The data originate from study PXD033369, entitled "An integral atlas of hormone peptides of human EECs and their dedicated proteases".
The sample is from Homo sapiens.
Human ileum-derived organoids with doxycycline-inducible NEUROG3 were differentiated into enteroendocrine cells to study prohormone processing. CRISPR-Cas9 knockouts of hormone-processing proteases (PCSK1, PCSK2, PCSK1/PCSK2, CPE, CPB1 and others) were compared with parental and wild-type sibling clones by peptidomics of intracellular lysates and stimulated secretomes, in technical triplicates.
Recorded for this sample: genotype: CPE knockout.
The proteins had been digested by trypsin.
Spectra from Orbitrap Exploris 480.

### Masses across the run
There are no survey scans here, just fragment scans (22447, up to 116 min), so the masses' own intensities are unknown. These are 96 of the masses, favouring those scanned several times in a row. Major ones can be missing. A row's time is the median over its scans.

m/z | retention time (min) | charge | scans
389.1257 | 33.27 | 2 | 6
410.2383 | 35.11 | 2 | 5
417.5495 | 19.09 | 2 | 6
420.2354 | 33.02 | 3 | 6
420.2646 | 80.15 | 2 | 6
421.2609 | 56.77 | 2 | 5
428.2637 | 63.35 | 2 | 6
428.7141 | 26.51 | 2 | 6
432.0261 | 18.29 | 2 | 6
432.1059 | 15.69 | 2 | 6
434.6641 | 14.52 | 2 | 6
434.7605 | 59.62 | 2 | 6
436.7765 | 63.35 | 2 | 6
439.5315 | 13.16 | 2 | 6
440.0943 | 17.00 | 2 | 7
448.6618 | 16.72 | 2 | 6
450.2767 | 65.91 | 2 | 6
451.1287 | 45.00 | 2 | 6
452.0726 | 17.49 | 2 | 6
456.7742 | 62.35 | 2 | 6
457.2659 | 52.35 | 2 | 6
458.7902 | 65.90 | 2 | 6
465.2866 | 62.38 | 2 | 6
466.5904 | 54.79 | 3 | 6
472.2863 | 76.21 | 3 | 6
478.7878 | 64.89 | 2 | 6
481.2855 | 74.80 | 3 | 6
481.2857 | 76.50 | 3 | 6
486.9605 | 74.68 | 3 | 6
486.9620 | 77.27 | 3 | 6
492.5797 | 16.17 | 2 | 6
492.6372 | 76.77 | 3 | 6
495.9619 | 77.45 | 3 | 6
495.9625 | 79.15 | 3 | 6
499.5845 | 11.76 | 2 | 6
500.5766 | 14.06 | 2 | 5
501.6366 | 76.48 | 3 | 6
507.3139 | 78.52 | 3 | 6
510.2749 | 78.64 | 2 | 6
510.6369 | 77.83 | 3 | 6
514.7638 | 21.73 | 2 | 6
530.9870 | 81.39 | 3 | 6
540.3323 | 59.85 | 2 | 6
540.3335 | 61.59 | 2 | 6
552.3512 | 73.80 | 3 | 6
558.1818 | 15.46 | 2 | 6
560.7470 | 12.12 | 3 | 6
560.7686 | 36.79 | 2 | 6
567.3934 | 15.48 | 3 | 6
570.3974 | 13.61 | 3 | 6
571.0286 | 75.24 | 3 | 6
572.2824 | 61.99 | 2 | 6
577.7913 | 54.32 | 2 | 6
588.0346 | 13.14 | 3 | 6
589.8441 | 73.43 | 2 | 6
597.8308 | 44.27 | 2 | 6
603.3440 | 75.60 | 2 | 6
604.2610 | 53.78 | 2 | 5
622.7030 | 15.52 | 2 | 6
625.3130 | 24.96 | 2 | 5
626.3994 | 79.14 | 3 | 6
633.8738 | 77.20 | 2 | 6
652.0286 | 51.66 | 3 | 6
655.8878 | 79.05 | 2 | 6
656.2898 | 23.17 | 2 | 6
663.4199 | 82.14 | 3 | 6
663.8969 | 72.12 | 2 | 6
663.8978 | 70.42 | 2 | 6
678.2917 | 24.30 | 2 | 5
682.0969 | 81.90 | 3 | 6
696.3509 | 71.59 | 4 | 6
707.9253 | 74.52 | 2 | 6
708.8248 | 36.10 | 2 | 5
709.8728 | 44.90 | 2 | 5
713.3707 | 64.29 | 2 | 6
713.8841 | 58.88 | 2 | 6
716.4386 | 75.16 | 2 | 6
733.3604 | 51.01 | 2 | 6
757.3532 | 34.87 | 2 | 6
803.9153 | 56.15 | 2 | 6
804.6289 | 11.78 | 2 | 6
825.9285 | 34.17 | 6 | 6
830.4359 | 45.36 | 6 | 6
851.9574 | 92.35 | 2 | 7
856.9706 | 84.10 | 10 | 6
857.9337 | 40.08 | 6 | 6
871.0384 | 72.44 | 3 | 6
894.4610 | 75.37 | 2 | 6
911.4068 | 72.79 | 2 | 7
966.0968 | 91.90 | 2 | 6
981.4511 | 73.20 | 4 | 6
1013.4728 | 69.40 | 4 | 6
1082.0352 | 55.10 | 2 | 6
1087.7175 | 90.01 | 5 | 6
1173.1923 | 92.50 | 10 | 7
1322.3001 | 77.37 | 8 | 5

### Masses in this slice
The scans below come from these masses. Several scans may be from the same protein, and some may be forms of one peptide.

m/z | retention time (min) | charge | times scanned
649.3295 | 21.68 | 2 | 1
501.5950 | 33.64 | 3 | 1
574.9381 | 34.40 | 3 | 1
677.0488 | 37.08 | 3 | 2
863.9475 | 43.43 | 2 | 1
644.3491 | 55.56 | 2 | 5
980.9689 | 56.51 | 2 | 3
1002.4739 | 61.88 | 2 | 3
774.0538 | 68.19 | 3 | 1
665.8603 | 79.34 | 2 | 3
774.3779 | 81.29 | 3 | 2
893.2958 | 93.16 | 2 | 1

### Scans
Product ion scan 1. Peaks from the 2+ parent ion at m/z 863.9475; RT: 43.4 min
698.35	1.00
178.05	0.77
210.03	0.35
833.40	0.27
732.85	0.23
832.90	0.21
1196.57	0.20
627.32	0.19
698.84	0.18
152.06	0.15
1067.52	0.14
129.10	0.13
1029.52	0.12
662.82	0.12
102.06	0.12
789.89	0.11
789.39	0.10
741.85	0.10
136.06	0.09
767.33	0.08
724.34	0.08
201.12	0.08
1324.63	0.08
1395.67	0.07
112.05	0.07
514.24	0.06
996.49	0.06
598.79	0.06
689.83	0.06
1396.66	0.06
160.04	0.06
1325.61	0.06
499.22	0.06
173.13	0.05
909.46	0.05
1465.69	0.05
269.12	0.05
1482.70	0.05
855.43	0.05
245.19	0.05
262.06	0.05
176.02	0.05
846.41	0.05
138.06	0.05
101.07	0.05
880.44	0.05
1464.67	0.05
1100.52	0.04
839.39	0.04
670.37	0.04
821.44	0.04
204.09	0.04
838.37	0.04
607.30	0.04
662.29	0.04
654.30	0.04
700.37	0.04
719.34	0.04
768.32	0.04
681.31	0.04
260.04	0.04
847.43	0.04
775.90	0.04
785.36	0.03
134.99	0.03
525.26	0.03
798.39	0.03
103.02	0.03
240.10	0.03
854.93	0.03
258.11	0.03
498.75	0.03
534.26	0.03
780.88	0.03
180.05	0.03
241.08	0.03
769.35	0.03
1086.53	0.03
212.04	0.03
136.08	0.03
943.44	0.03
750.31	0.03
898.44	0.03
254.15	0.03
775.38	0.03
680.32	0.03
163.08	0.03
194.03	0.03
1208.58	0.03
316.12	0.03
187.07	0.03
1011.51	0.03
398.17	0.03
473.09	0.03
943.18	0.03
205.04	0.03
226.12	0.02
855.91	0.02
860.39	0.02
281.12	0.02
ID: RNQDLAPNSAEQASIL (0.99)
Protein: Interleukin enhancer-binding factor 2 (ILF2, Q12905)
Peak annotations: Q immonium = 101.07; E immonium = 102.06; internal-SI-CO = 173.13; internal-SI = 201.12; internal-EQ-H2O = 240.10; y2 = 245.19; internal-EQ = 258.11; b9++ = 498.75; internal-PNSAE = 499.22; b4 = 514.24; b10-H2O++ = 525.26; b10++ = 534.26; b11++ = 598.79; b5 = 627.32; b12-NH3++ = 654.30; b12++ = 662.82; b13-NH3++ = 689.83; b6 = 698.35; b14-H2O++ = 732.85; b14++ = 741.85; b15-H2O++ = 789.39; b15-NH3++ = 789.89; b15++ = 798.39; prec-H2O++ = 854.93; prec-NH3++ = 855.43; b8 = 909.46; b9 = 996.49; y10-H2O = 1011.51; y10 = 1029.52; b10 = 1067.52; b11 = 1196.57; b12 = 1324.63; b13 = 1395.67; b14-H2O = 1464.67; b14 = 1482.70

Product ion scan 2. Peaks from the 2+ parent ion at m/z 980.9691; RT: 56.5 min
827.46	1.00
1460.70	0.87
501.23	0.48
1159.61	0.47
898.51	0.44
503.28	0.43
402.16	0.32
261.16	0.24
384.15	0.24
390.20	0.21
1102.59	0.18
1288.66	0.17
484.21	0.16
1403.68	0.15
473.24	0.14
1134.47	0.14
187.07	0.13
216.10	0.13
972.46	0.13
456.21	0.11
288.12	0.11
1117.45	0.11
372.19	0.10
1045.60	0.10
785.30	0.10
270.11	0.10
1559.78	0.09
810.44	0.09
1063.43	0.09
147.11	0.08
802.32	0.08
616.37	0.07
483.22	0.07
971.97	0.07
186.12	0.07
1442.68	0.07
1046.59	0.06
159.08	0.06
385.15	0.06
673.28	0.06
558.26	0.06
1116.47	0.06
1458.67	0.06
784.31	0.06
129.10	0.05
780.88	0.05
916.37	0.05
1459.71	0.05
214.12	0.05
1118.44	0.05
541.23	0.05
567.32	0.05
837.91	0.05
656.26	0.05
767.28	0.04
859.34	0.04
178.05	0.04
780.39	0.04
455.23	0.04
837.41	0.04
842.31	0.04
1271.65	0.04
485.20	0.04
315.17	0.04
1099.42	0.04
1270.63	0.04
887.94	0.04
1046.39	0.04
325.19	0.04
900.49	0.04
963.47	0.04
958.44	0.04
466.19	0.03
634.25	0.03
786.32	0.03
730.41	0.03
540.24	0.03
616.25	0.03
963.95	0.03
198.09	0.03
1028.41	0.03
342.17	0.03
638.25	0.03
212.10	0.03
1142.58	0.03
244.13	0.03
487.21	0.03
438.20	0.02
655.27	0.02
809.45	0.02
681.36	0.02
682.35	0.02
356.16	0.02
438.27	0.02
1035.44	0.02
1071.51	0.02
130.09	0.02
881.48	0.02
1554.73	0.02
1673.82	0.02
ID: DATNVGDEGGFAPNILENK (0.99)
Protein: Alpha-enolase (ENO1, P06733)
Peak annotations: y1-H2O = 129.10; y1-NH3 = 130.09; y1 = 147.11; a2 = 159.08; internal-NV-CO = 186.12; b2 = 187.07; internal-TN-H2O = 198.09; internal-PN = 212.10; internal-NV = 214.12; internal-TN = 216.10; y2-NH3 = 244.13; y2 = 261.16; b3-H2O = 270.11; b3 = 288.12; internal-TNV = 315.17; internal-PNI = 325.19; y3-H2O = 372.19; b4-H2O = 384.15; y3 = 390.20; b4 = 402.16; internal-PNIL = 438.27; a5 = 473.24; b5-H2O = 483.22; b5-NH3 = 484.21; b5 = 501.23; y4 = 503.28; b6-H2O = 540.24; b6-NH3 = 541.23; b6 = 558.26; internal-PNILE = 567.32; y5 = 616.37; b7-H2O = 655.27; b7-NH3 = 656.26; b7 = 673.28; internal-PNILEN = 681.36; y6 = 730.41; y15++ = 780.39; b8-H2O = 784.31; b8-NH3 = 785.30; b8 = 802.32; y7-H2O = 809.45; y7-NH3 = 810.44; y7 = 827.46; y16++ = 837.41; y16++ isotope = 837.91; b9-NH3 = 842.31; b9 = 859.34; y8-NH3 = 881.48; y17++ = 887.94; y8 = 898.51; b10 = 916.37; prec-H2O++ = 971.97; prec-NH3++ = 972.46; a11 = 1035.44; b11 = 1063.43; y10 = 1102.59; b12-H2O = 1116.47; b12-NH3 = 1117.45; b12 = 1134.47; y11-NH3 = 1142.58; y11 = 1159.61; y12 = 1288.66; y13 = 1403.68; y14-H2O = 1442.68; y14 = 1460.70; y15 = 1559.78; y16 = 1673.82

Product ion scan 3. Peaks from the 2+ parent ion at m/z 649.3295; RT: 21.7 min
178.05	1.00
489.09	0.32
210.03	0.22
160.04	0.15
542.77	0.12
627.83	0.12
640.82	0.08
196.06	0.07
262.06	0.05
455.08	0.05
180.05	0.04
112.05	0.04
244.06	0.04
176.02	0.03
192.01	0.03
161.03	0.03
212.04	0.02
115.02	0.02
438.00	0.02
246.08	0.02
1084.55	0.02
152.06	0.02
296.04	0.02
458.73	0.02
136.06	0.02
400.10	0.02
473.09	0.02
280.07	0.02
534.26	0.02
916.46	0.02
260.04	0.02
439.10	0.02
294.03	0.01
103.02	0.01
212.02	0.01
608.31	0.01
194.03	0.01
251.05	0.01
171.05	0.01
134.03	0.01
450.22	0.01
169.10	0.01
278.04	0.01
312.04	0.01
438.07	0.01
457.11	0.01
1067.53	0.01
ID: (+43.01)-GIPAPEEERTR (0.25)
Protein: Activator of 90 kDa heat shock protein ATPase homolog 1 (AHSA1, O95433), if the peptide is right
Peak annotations: y7-NH3++ = 450.22; y7++ = 458.73; y9-NH3++ = 534.26; y9++ = 542.77; b6 = 608.31; prec-NH3++ = 640.82; y7 = 916.46; y9-NH3 = 1067.53; y9 = 1084.55

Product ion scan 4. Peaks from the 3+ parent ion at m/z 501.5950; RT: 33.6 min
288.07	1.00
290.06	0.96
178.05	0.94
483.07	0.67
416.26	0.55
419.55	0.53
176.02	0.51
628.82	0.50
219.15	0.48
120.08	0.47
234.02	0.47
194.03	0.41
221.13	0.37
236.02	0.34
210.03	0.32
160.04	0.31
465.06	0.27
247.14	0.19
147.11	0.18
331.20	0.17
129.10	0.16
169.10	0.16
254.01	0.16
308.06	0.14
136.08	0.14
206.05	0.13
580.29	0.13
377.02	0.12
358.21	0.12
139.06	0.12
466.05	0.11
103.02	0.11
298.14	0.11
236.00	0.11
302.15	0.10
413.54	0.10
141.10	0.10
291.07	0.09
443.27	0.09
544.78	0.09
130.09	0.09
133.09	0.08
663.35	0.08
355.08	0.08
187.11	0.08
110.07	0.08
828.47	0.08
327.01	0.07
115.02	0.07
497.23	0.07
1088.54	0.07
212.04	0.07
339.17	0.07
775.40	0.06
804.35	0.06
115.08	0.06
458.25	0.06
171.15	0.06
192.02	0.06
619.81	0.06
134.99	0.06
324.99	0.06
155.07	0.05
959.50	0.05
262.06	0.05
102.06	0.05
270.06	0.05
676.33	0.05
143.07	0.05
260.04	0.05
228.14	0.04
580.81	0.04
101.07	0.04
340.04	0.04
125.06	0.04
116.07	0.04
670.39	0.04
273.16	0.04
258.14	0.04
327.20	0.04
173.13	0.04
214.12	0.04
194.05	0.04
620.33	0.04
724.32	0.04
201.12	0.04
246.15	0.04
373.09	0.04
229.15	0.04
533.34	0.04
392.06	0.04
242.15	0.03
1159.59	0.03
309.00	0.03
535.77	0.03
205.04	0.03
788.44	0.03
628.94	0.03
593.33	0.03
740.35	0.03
ID: FVPAEMGTHTVSVK (0.99)
Protein: Filamin-A (FLNA, P21333)
Peak annotations: E immonium = 102.06; H immonium = 110.07; F immonium = 120.08; y1-H2O = 129.10; y1-NH3 = 130.09; y1 = 147.11; a2 = 219.15; y2-NH3 = 229.15; b2 = 247.14; y12+++ = 419.55; y5 = 533.34; y10-H2O++ = 535.77; y10++ = 544.78; y11++ = 580.29; y12-H2O++ = 619.81; y12++ = 628.82; y6 = 670.39; y8 = 828.47; y9 = 959.50; y10 = 1088.54; y11 = 1159.59

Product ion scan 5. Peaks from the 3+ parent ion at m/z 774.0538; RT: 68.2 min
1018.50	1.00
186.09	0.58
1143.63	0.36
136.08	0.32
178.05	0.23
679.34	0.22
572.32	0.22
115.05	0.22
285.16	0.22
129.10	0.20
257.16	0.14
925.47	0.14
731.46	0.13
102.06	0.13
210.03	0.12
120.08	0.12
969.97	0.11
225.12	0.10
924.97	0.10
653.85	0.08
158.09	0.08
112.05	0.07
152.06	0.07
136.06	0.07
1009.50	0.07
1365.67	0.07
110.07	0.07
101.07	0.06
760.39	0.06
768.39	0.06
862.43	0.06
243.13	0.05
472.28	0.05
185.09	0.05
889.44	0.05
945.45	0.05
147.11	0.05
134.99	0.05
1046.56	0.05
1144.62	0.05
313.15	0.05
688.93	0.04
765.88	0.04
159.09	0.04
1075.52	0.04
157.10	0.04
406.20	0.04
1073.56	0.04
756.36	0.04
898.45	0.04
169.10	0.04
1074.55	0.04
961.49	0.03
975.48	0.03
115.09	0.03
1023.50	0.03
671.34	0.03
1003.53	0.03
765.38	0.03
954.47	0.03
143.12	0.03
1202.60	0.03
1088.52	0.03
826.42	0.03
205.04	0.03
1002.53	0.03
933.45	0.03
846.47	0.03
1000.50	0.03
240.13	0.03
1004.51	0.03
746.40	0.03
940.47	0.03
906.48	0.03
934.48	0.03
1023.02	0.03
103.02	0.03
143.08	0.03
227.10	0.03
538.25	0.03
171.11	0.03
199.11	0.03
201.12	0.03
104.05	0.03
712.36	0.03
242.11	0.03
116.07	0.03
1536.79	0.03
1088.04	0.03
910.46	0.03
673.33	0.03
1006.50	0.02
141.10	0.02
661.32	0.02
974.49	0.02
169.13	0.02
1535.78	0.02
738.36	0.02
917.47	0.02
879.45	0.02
ID: (+43.01)-AAVPSGASTGIYEALELRDNDK (0.85)
Protein: Alpha-enolase (ENO1, P06733)
Peak annotations: E immonium = 102.06; b1 = 115.05; y1-H2O = 129.10; Y immonium = 136.08; internal-AV-CO = 143.12; y1 = 147.11; internal-PS-CO = 157.10; a2 = 158.09; internal-AV = 171.11; internal-PS = 185.09; b2 = 186.09; internal-LE-H2O = 225.12; internal-PSG = 242.11; internal-LE = 243.13; a3 = 257.16; b3 = 285.16; internal-PSGA = 313.15; internal-IYE = 406.20; y19+++ = 679.34; y20+++ = 712.36; y6 = 760.39; y13++ = 768.39; y15++ = 862.43; y7 = 889.44; b18-H2O++ = 906.48; y18++ = 969.97; y8 = 1002.53; y8 isotope = 1003.53; y19-H2O++ = 1009.50; y19++ = 1018.50; y9 = 1073.56; y10 = 1202.60; y11 = 1365.67; y13 = 1535.78; y13 isotope = 1536.79

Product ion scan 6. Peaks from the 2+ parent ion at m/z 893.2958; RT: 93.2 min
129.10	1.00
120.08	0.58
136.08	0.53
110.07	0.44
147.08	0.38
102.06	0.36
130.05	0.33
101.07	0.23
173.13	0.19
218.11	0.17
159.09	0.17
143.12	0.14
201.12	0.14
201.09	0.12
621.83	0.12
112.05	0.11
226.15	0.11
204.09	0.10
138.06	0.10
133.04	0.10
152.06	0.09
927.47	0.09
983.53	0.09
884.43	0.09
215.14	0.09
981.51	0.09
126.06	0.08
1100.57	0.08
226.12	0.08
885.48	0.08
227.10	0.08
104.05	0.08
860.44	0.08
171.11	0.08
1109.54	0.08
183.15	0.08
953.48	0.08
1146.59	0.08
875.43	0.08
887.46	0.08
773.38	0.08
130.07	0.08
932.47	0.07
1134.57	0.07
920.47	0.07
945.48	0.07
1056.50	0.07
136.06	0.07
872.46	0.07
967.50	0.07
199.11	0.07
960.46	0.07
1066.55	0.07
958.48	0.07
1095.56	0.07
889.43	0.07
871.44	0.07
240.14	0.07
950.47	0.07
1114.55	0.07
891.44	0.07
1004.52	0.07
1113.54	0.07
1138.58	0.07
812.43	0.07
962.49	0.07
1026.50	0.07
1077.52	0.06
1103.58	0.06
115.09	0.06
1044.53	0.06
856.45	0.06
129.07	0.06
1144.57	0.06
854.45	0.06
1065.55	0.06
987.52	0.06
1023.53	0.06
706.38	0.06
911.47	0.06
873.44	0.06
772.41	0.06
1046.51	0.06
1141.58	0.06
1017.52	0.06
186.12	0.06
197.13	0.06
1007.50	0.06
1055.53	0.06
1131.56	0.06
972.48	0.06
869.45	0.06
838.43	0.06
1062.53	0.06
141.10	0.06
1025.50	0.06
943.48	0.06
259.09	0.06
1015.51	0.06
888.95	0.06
ID: none found

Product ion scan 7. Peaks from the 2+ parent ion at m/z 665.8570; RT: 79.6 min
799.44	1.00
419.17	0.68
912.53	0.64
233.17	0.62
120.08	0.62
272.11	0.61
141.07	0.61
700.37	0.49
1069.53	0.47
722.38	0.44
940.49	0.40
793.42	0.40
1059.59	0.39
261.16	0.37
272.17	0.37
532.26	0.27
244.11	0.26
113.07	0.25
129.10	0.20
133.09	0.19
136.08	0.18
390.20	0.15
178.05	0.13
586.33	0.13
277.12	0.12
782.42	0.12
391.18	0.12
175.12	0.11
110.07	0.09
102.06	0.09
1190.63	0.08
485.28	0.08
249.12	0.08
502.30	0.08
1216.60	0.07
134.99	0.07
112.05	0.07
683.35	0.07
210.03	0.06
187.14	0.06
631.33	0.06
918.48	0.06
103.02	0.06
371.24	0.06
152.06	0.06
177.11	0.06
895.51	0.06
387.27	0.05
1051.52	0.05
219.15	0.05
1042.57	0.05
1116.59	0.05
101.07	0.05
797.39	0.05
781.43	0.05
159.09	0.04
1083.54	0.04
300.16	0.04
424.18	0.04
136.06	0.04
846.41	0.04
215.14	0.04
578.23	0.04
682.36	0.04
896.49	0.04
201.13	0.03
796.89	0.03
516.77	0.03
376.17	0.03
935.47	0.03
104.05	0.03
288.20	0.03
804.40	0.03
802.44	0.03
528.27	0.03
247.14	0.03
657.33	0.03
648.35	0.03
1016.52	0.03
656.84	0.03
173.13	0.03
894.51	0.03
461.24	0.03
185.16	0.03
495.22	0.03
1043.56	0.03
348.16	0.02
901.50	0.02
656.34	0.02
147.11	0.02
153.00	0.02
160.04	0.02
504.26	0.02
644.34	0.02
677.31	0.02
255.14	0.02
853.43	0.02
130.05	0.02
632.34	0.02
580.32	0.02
ID: (+43.01)-PMFIVNTNVPR (0.90)
Protein: Macrophage migration inhibitory factor (MIF, P14174)
Peak annotations: M immonium = 104.05; a1 = 113.07; F immonium = 120.08; b1 = 141.07; y1 = 175.12; internal-FI-CO = 233.17; a2 = 244.11; y2-NH3 = 255.14; internal-FI = 261.16; b2 = 272.11; y2 = 272.17; y3 = 371.24; a3 = 391.18; b3 = 419.17; y4 = 485.28; a4 = 504.26; b4 = 532.26; y5 = 586.33; b5 = 631.33; prec-H2O++ = 656.84; prec-NH3++ = 657.33; y6-H2O = 682.36; y6-NH3 = 683.35; y6 = 700.37; y7-H2O = 781.43; y7-NH3 = 782.42; y7 = 799.44; b7 = 846.41; y8-H2O = 894.51; y8-NH3 = 895.51; y8 = 912.53; y9-NH3 = 1042.57; y9 = 1059.59; y10 = 1190.63

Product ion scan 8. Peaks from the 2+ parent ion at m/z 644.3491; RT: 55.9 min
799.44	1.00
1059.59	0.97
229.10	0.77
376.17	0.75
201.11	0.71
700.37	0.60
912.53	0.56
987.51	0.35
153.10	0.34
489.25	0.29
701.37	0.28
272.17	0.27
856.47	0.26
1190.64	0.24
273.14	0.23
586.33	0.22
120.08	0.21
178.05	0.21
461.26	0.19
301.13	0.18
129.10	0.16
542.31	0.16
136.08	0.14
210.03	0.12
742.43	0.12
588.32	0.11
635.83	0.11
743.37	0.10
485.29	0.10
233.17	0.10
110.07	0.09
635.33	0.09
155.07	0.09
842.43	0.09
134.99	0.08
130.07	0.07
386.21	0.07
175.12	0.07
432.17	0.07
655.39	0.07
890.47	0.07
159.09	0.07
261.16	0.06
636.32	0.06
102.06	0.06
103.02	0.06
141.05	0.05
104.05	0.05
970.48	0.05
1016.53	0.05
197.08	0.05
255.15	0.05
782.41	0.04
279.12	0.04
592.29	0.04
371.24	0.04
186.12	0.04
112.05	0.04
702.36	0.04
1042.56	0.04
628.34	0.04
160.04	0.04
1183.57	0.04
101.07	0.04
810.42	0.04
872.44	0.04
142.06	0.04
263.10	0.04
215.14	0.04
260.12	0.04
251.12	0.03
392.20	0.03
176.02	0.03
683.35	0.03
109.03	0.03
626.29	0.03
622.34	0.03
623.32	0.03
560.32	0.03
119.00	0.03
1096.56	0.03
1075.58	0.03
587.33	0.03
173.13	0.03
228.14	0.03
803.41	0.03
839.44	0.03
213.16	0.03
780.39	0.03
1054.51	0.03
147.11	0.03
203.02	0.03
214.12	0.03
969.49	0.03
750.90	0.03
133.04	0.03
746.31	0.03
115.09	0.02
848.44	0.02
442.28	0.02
Compared with scan 7, the neutral mass is about 43.02 Da lighter. The peaks in common include that scan's y3, y4, y5, y6, y7, y8, y9 and y10. Moved by the same mass: that scan's b3 to 376.17, b4 to 489.25, b5 to 588.32, b7 to 803.41.
ID: PMFIVNTNVPR (0.99)
Protein: Macrophage migration inhibitory factor (MIF, P14174)
Peak annotations: M immonium = 104.05; F immonium = 120.08; y1 = 175.12; internal-VN-CO = 186.12; a2 = 201.11; internal-IV = 213.16; internal-VN = 214.12; b2 = 229.10; internal-FI-CO = 233.17; internal-MF-CO = 251.12; y2-NH3 = 255.15; internal-FI = 261.16; y2 = 272.17; internal-MF = 279.12; y3 = 371.24; b3 = 376.17; internal-MFI = 392.20; a4 = 461.26; y4 = 485.29; b4 = 489.25; a5 = 560.32; y5 = 586.33; b5 = 588.32; prec-NH3++ = 635.83; y6-NH3 = 683.35; y6 = 700.37; b6 = 702.36; y7-NH3 = 782.41; y7 = 799.44; b7 = 803.41; y8 = 912.53; b9 = 1016.53; y9-NH3 = 1042.56; y9 = 1059.59; y10 = 1190.64

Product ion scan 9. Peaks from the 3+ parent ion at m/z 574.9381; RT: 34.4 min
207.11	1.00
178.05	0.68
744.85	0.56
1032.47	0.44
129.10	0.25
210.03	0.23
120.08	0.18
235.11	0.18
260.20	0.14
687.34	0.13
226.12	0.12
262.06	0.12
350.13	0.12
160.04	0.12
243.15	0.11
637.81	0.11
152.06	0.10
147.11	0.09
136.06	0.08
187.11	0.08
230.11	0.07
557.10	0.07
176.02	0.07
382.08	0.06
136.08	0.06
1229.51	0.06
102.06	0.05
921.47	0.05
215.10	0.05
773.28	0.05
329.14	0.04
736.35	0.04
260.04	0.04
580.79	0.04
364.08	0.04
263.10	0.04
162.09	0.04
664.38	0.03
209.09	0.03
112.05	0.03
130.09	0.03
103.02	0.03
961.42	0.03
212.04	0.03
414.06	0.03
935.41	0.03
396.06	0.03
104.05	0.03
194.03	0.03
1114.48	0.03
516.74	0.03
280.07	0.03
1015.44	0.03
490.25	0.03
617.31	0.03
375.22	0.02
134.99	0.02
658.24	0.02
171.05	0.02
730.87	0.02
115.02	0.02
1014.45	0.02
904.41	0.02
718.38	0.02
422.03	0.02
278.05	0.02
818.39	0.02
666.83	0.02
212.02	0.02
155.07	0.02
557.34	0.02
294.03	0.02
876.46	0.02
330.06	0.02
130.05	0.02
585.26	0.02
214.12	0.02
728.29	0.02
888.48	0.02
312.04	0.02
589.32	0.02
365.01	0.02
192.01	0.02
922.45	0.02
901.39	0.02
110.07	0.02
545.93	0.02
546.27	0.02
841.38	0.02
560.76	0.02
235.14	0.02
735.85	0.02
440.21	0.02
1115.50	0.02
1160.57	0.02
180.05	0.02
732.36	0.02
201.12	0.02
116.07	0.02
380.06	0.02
ID: SFDVNKPGC(+57.02)EVDDLK (0.99)
Protein: Eukaryotic translation initiation factor 2 subunit 3 (EIF2S3, P41091) (or a close relative)
Peak annotations: E immonium = 102.06; F immonium = 120.08; y1-H2O = 129.10; y1-NH3 = 130.09; y1 = 147.11; internal-DV-CO = 187.11; a2 = 207.11; internal-VN = 214.12; internal-DV = 215.10; b2 = 235.11; internal-NK = 243.15; y2 = 260.20; internal-FD = 263.10; internal-DVN = 329.14; b3 = 350.13; y3 = 375.22; y4 = 490.25; y9++ = 516.74; y14+++ = 545.93; y10++ = 580.79; y5 = 589.32; y11++ = 637.81; y12++ = 687.34; y13-H2O++ = 735.85; y13-NH3++ = 736.35; y13++ = 744.85; y14++ = 818.39; y8 = 935.41; y9-H2O = 1014.45; y9-NH3 = 1015.44; y9 = 1032.47; y10 = 1160.57

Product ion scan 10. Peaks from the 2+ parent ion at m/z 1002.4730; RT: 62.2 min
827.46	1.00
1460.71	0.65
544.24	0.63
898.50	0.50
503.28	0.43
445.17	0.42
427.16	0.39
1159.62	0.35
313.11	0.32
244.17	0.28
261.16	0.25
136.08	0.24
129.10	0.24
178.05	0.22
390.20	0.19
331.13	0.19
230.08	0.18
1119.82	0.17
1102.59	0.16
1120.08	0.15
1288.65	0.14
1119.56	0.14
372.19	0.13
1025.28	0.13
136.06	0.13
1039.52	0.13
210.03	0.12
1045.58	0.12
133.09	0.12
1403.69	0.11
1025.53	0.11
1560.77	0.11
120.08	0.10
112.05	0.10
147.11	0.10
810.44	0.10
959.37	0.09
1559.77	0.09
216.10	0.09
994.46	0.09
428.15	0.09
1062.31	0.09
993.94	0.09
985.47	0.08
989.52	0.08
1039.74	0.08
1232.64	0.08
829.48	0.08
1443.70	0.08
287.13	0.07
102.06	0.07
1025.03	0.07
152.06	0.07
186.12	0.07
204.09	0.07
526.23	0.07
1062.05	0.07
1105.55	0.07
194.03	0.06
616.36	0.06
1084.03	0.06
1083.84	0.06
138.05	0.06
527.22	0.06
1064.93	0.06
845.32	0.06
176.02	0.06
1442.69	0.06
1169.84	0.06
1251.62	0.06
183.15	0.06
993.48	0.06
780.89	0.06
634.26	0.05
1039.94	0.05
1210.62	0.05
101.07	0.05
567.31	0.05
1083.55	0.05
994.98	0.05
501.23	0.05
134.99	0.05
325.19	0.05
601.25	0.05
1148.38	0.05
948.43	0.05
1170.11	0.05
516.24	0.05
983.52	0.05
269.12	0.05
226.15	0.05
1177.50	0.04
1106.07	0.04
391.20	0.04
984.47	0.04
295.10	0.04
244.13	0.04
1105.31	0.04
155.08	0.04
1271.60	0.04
Relative to scan 2, the neutral mass is about 43.01 Da heavier. The peaks in common include that scan's y7, y8, y10, y11, y12, y13, y14 and y15. Moved by the same mass: scan 2's b2 to 230.08, b3 to 331.13, b4 to 445.17, b5 to 544.24, b6 to 601.25.
ID: (+43.01)-DATNVGDEGGFAPNILENK (0.80)
Protein: Alpha-enolase (ENO1, P06733), if the peptide is right
Peak annotations: E immonium = 102.06; F immonium = 120.08; y1-H2O = 129.10; y1 = 147.11; internal-TN = 216.10; b2 = 230.08; y2-NH3 = 244.13; y2 = 261.16; internal-ATN-H2O = 269.12; internal-ATN = 287.13; b3-H2O = 313.11; internal-PNI = 325.19; b3 = 331.13; y3-H2O = 372.19; y3 = 390.20; b4-H2O = 427.16; b4 = 445.17; y4 = 503.28; a5 = 516.24; b5-H2O = 526.23; b5-NH3 = 527.22; b5 = 544.24; internal-PNILE = 567.31; b6 = 601.25; y5 = 616.36; y7-NH3 = 810.44; y7 = 827.46; b8 = 845.32; y8 = 898.50; b10 = 959.37; y9 = 1045.58; y10 = 1102.59; y11 = 1159.62; y12 = 1288.65; y13 = 1403.69; y14-H2O = 1442.69; y14-NH3 = 1443.70; y14 = 1460.71; y15 = 1559.77; y15 isotope = 1560.77

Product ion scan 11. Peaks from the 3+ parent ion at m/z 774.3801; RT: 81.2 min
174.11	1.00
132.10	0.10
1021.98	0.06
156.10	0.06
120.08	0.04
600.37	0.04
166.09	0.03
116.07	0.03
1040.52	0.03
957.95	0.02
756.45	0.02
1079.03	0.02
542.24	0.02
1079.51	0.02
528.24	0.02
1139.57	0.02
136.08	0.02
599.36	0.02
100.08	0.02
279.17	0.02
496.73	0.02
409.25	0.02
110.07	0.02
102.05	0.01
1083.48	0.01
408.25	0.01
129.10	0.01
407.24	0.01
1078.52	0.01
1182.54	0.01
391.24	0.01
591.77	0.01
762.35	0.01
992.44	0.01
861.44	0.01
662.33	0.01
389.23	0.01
ID: PGHLQEGFGC(+57.02)VVTNRFDQLF (0.90)
Protein: SERPINE1 mRNA-binding protein 1 (SERBP1, Q8NC51)
Peak annotations: E immonium = 102.05; H immonium = 110.07; F immonium = 120.08; y1 = 166.09; y2 = 279.17; b10++ = 542.24; b11++ = 591.77; b6 = 662.33; b17++ = 957.95; b18++ = 1021.98; y8 = 1040.52; b19++ = 1078.52; b19++ isotope = 1079.03; b10 = 1083.48; y9 = 1139.57; b11 = 1182.54

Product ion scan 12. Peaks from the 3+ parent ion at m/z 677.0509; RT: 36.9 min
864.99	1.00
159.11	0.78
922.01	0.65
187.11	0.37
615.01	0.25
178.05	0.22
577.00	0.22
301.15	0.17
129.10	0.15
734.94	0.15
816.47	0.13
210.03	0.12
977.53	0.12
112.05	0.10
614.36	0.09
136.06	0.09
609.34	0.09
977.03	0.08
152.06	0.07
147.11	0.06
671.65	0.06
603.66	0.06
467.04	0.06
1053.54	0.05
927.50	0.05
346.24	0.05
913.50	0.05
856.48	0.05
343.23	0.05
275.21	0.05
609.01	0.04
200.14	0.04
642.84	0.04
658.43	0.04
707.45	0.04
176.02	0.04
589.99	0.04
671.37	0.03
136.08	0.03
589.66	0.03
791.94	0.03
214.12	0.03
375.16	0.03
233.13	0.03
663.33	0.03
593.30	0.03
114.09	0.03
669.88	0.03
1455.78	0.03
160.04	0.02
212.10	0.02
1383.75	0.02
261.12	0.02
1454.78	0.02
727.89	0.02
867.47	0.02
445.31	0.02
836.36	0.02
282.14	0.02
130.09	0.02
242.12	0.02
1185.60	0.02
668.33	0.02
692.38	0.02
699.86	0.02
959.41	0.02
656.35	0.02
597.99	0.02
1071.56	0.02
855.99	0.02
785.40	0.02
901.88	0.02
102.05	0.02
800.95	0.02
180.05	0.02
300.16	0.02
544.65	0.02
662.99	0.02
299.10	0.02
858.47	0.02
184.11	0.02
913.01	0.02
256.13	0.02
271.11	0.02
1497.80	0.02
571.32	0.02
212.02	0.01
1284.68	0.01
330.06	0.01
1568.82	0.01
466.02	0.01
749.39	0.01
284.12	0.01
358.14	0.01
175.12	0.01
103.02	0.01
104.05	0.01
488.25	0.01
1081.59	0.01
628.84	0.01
ID: SVNPYLQGQRLDNVVAKK (0.99)
Protein: Neuroendocrine protein 7B2 (SCG5, P05408)
Peak annotations: y1-H2O = 129.10; y1-NH3 = 130.09; Y immonium = 136.08; y1 = 147.11; a2 = 159.11; internal-NP-CO = 184.11; b2 = 187.11; internal-AK = 200.14; internal-NP = 212.10; internal-VN = 214.12; internal-PY-CO = 233.13; internal-PY = 261.12; y2 = 275.21; b3-NH3 = 284.12; b3 = 301.15; y3 = 346.24; internal-NPY = 375.16; y4 = 445.31; internal-NPYL = 488.25; y15+++ = 577.00; y11++ = 614.36; y16+++ = 615.01; b11++ = 628.84; y6 = 658.43; y12-NH3++ = 669.88; prec-NH3+++ = 671.37; y13++ = 734.94; y14++ = 816.47; y15-H2O++ = 855.99; y15-NH3++ = 856.48; y15++ = 864.99; y16-H2O++ = 913.01; y16-NH3++ = 913.50; y16++ = 922.01

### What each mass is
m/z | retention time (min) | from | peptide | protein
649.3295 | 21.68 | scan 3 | (+43.01)-GIPAPEEERTR (only a guess) | AHSA1, if the peptide is right
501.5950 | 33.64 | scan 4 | FVPAEMGTHTVSVK | FLNA
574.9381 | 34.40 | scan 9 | SFDVNKPGC(+57.02)EVDDLK | EIF2S3 (or a close relative)
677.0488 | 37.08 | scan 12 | SVNPYLQGQRLDNVVAKK | SCG5
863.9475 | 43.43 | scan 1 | RNQDLAPNSAEQASIL | ILF2
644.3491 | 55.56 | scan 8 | PMFIVNTNVPR | MIF
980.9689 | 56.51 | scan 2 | DATNVGDEGGFAPNILENK | ENO1
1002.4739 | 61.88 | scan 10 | (+43.01)-DATNVGDEGGFAPNILENK (uncertain) | ENO1, if the peptide is right
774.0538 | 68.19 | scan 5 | (+43.01)-AAVPSGASTGIYEALELRDNDK | ENO1
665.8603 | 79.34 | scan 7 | (+43.01)-PMFIVNTNVPR | MIF
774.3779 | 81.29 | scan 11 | PGHLQEGFGC(+57.02)VVTNRFDQLF | SERBP1
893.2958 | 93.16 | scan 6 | no label | -

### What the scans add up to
- Scans 2 and 5: 2 peptides of Alpha-enolase (ENO1, P06733). These scans cover residues 33-54 and 203-221 of its 434 residues. Scan 10 may belong here too.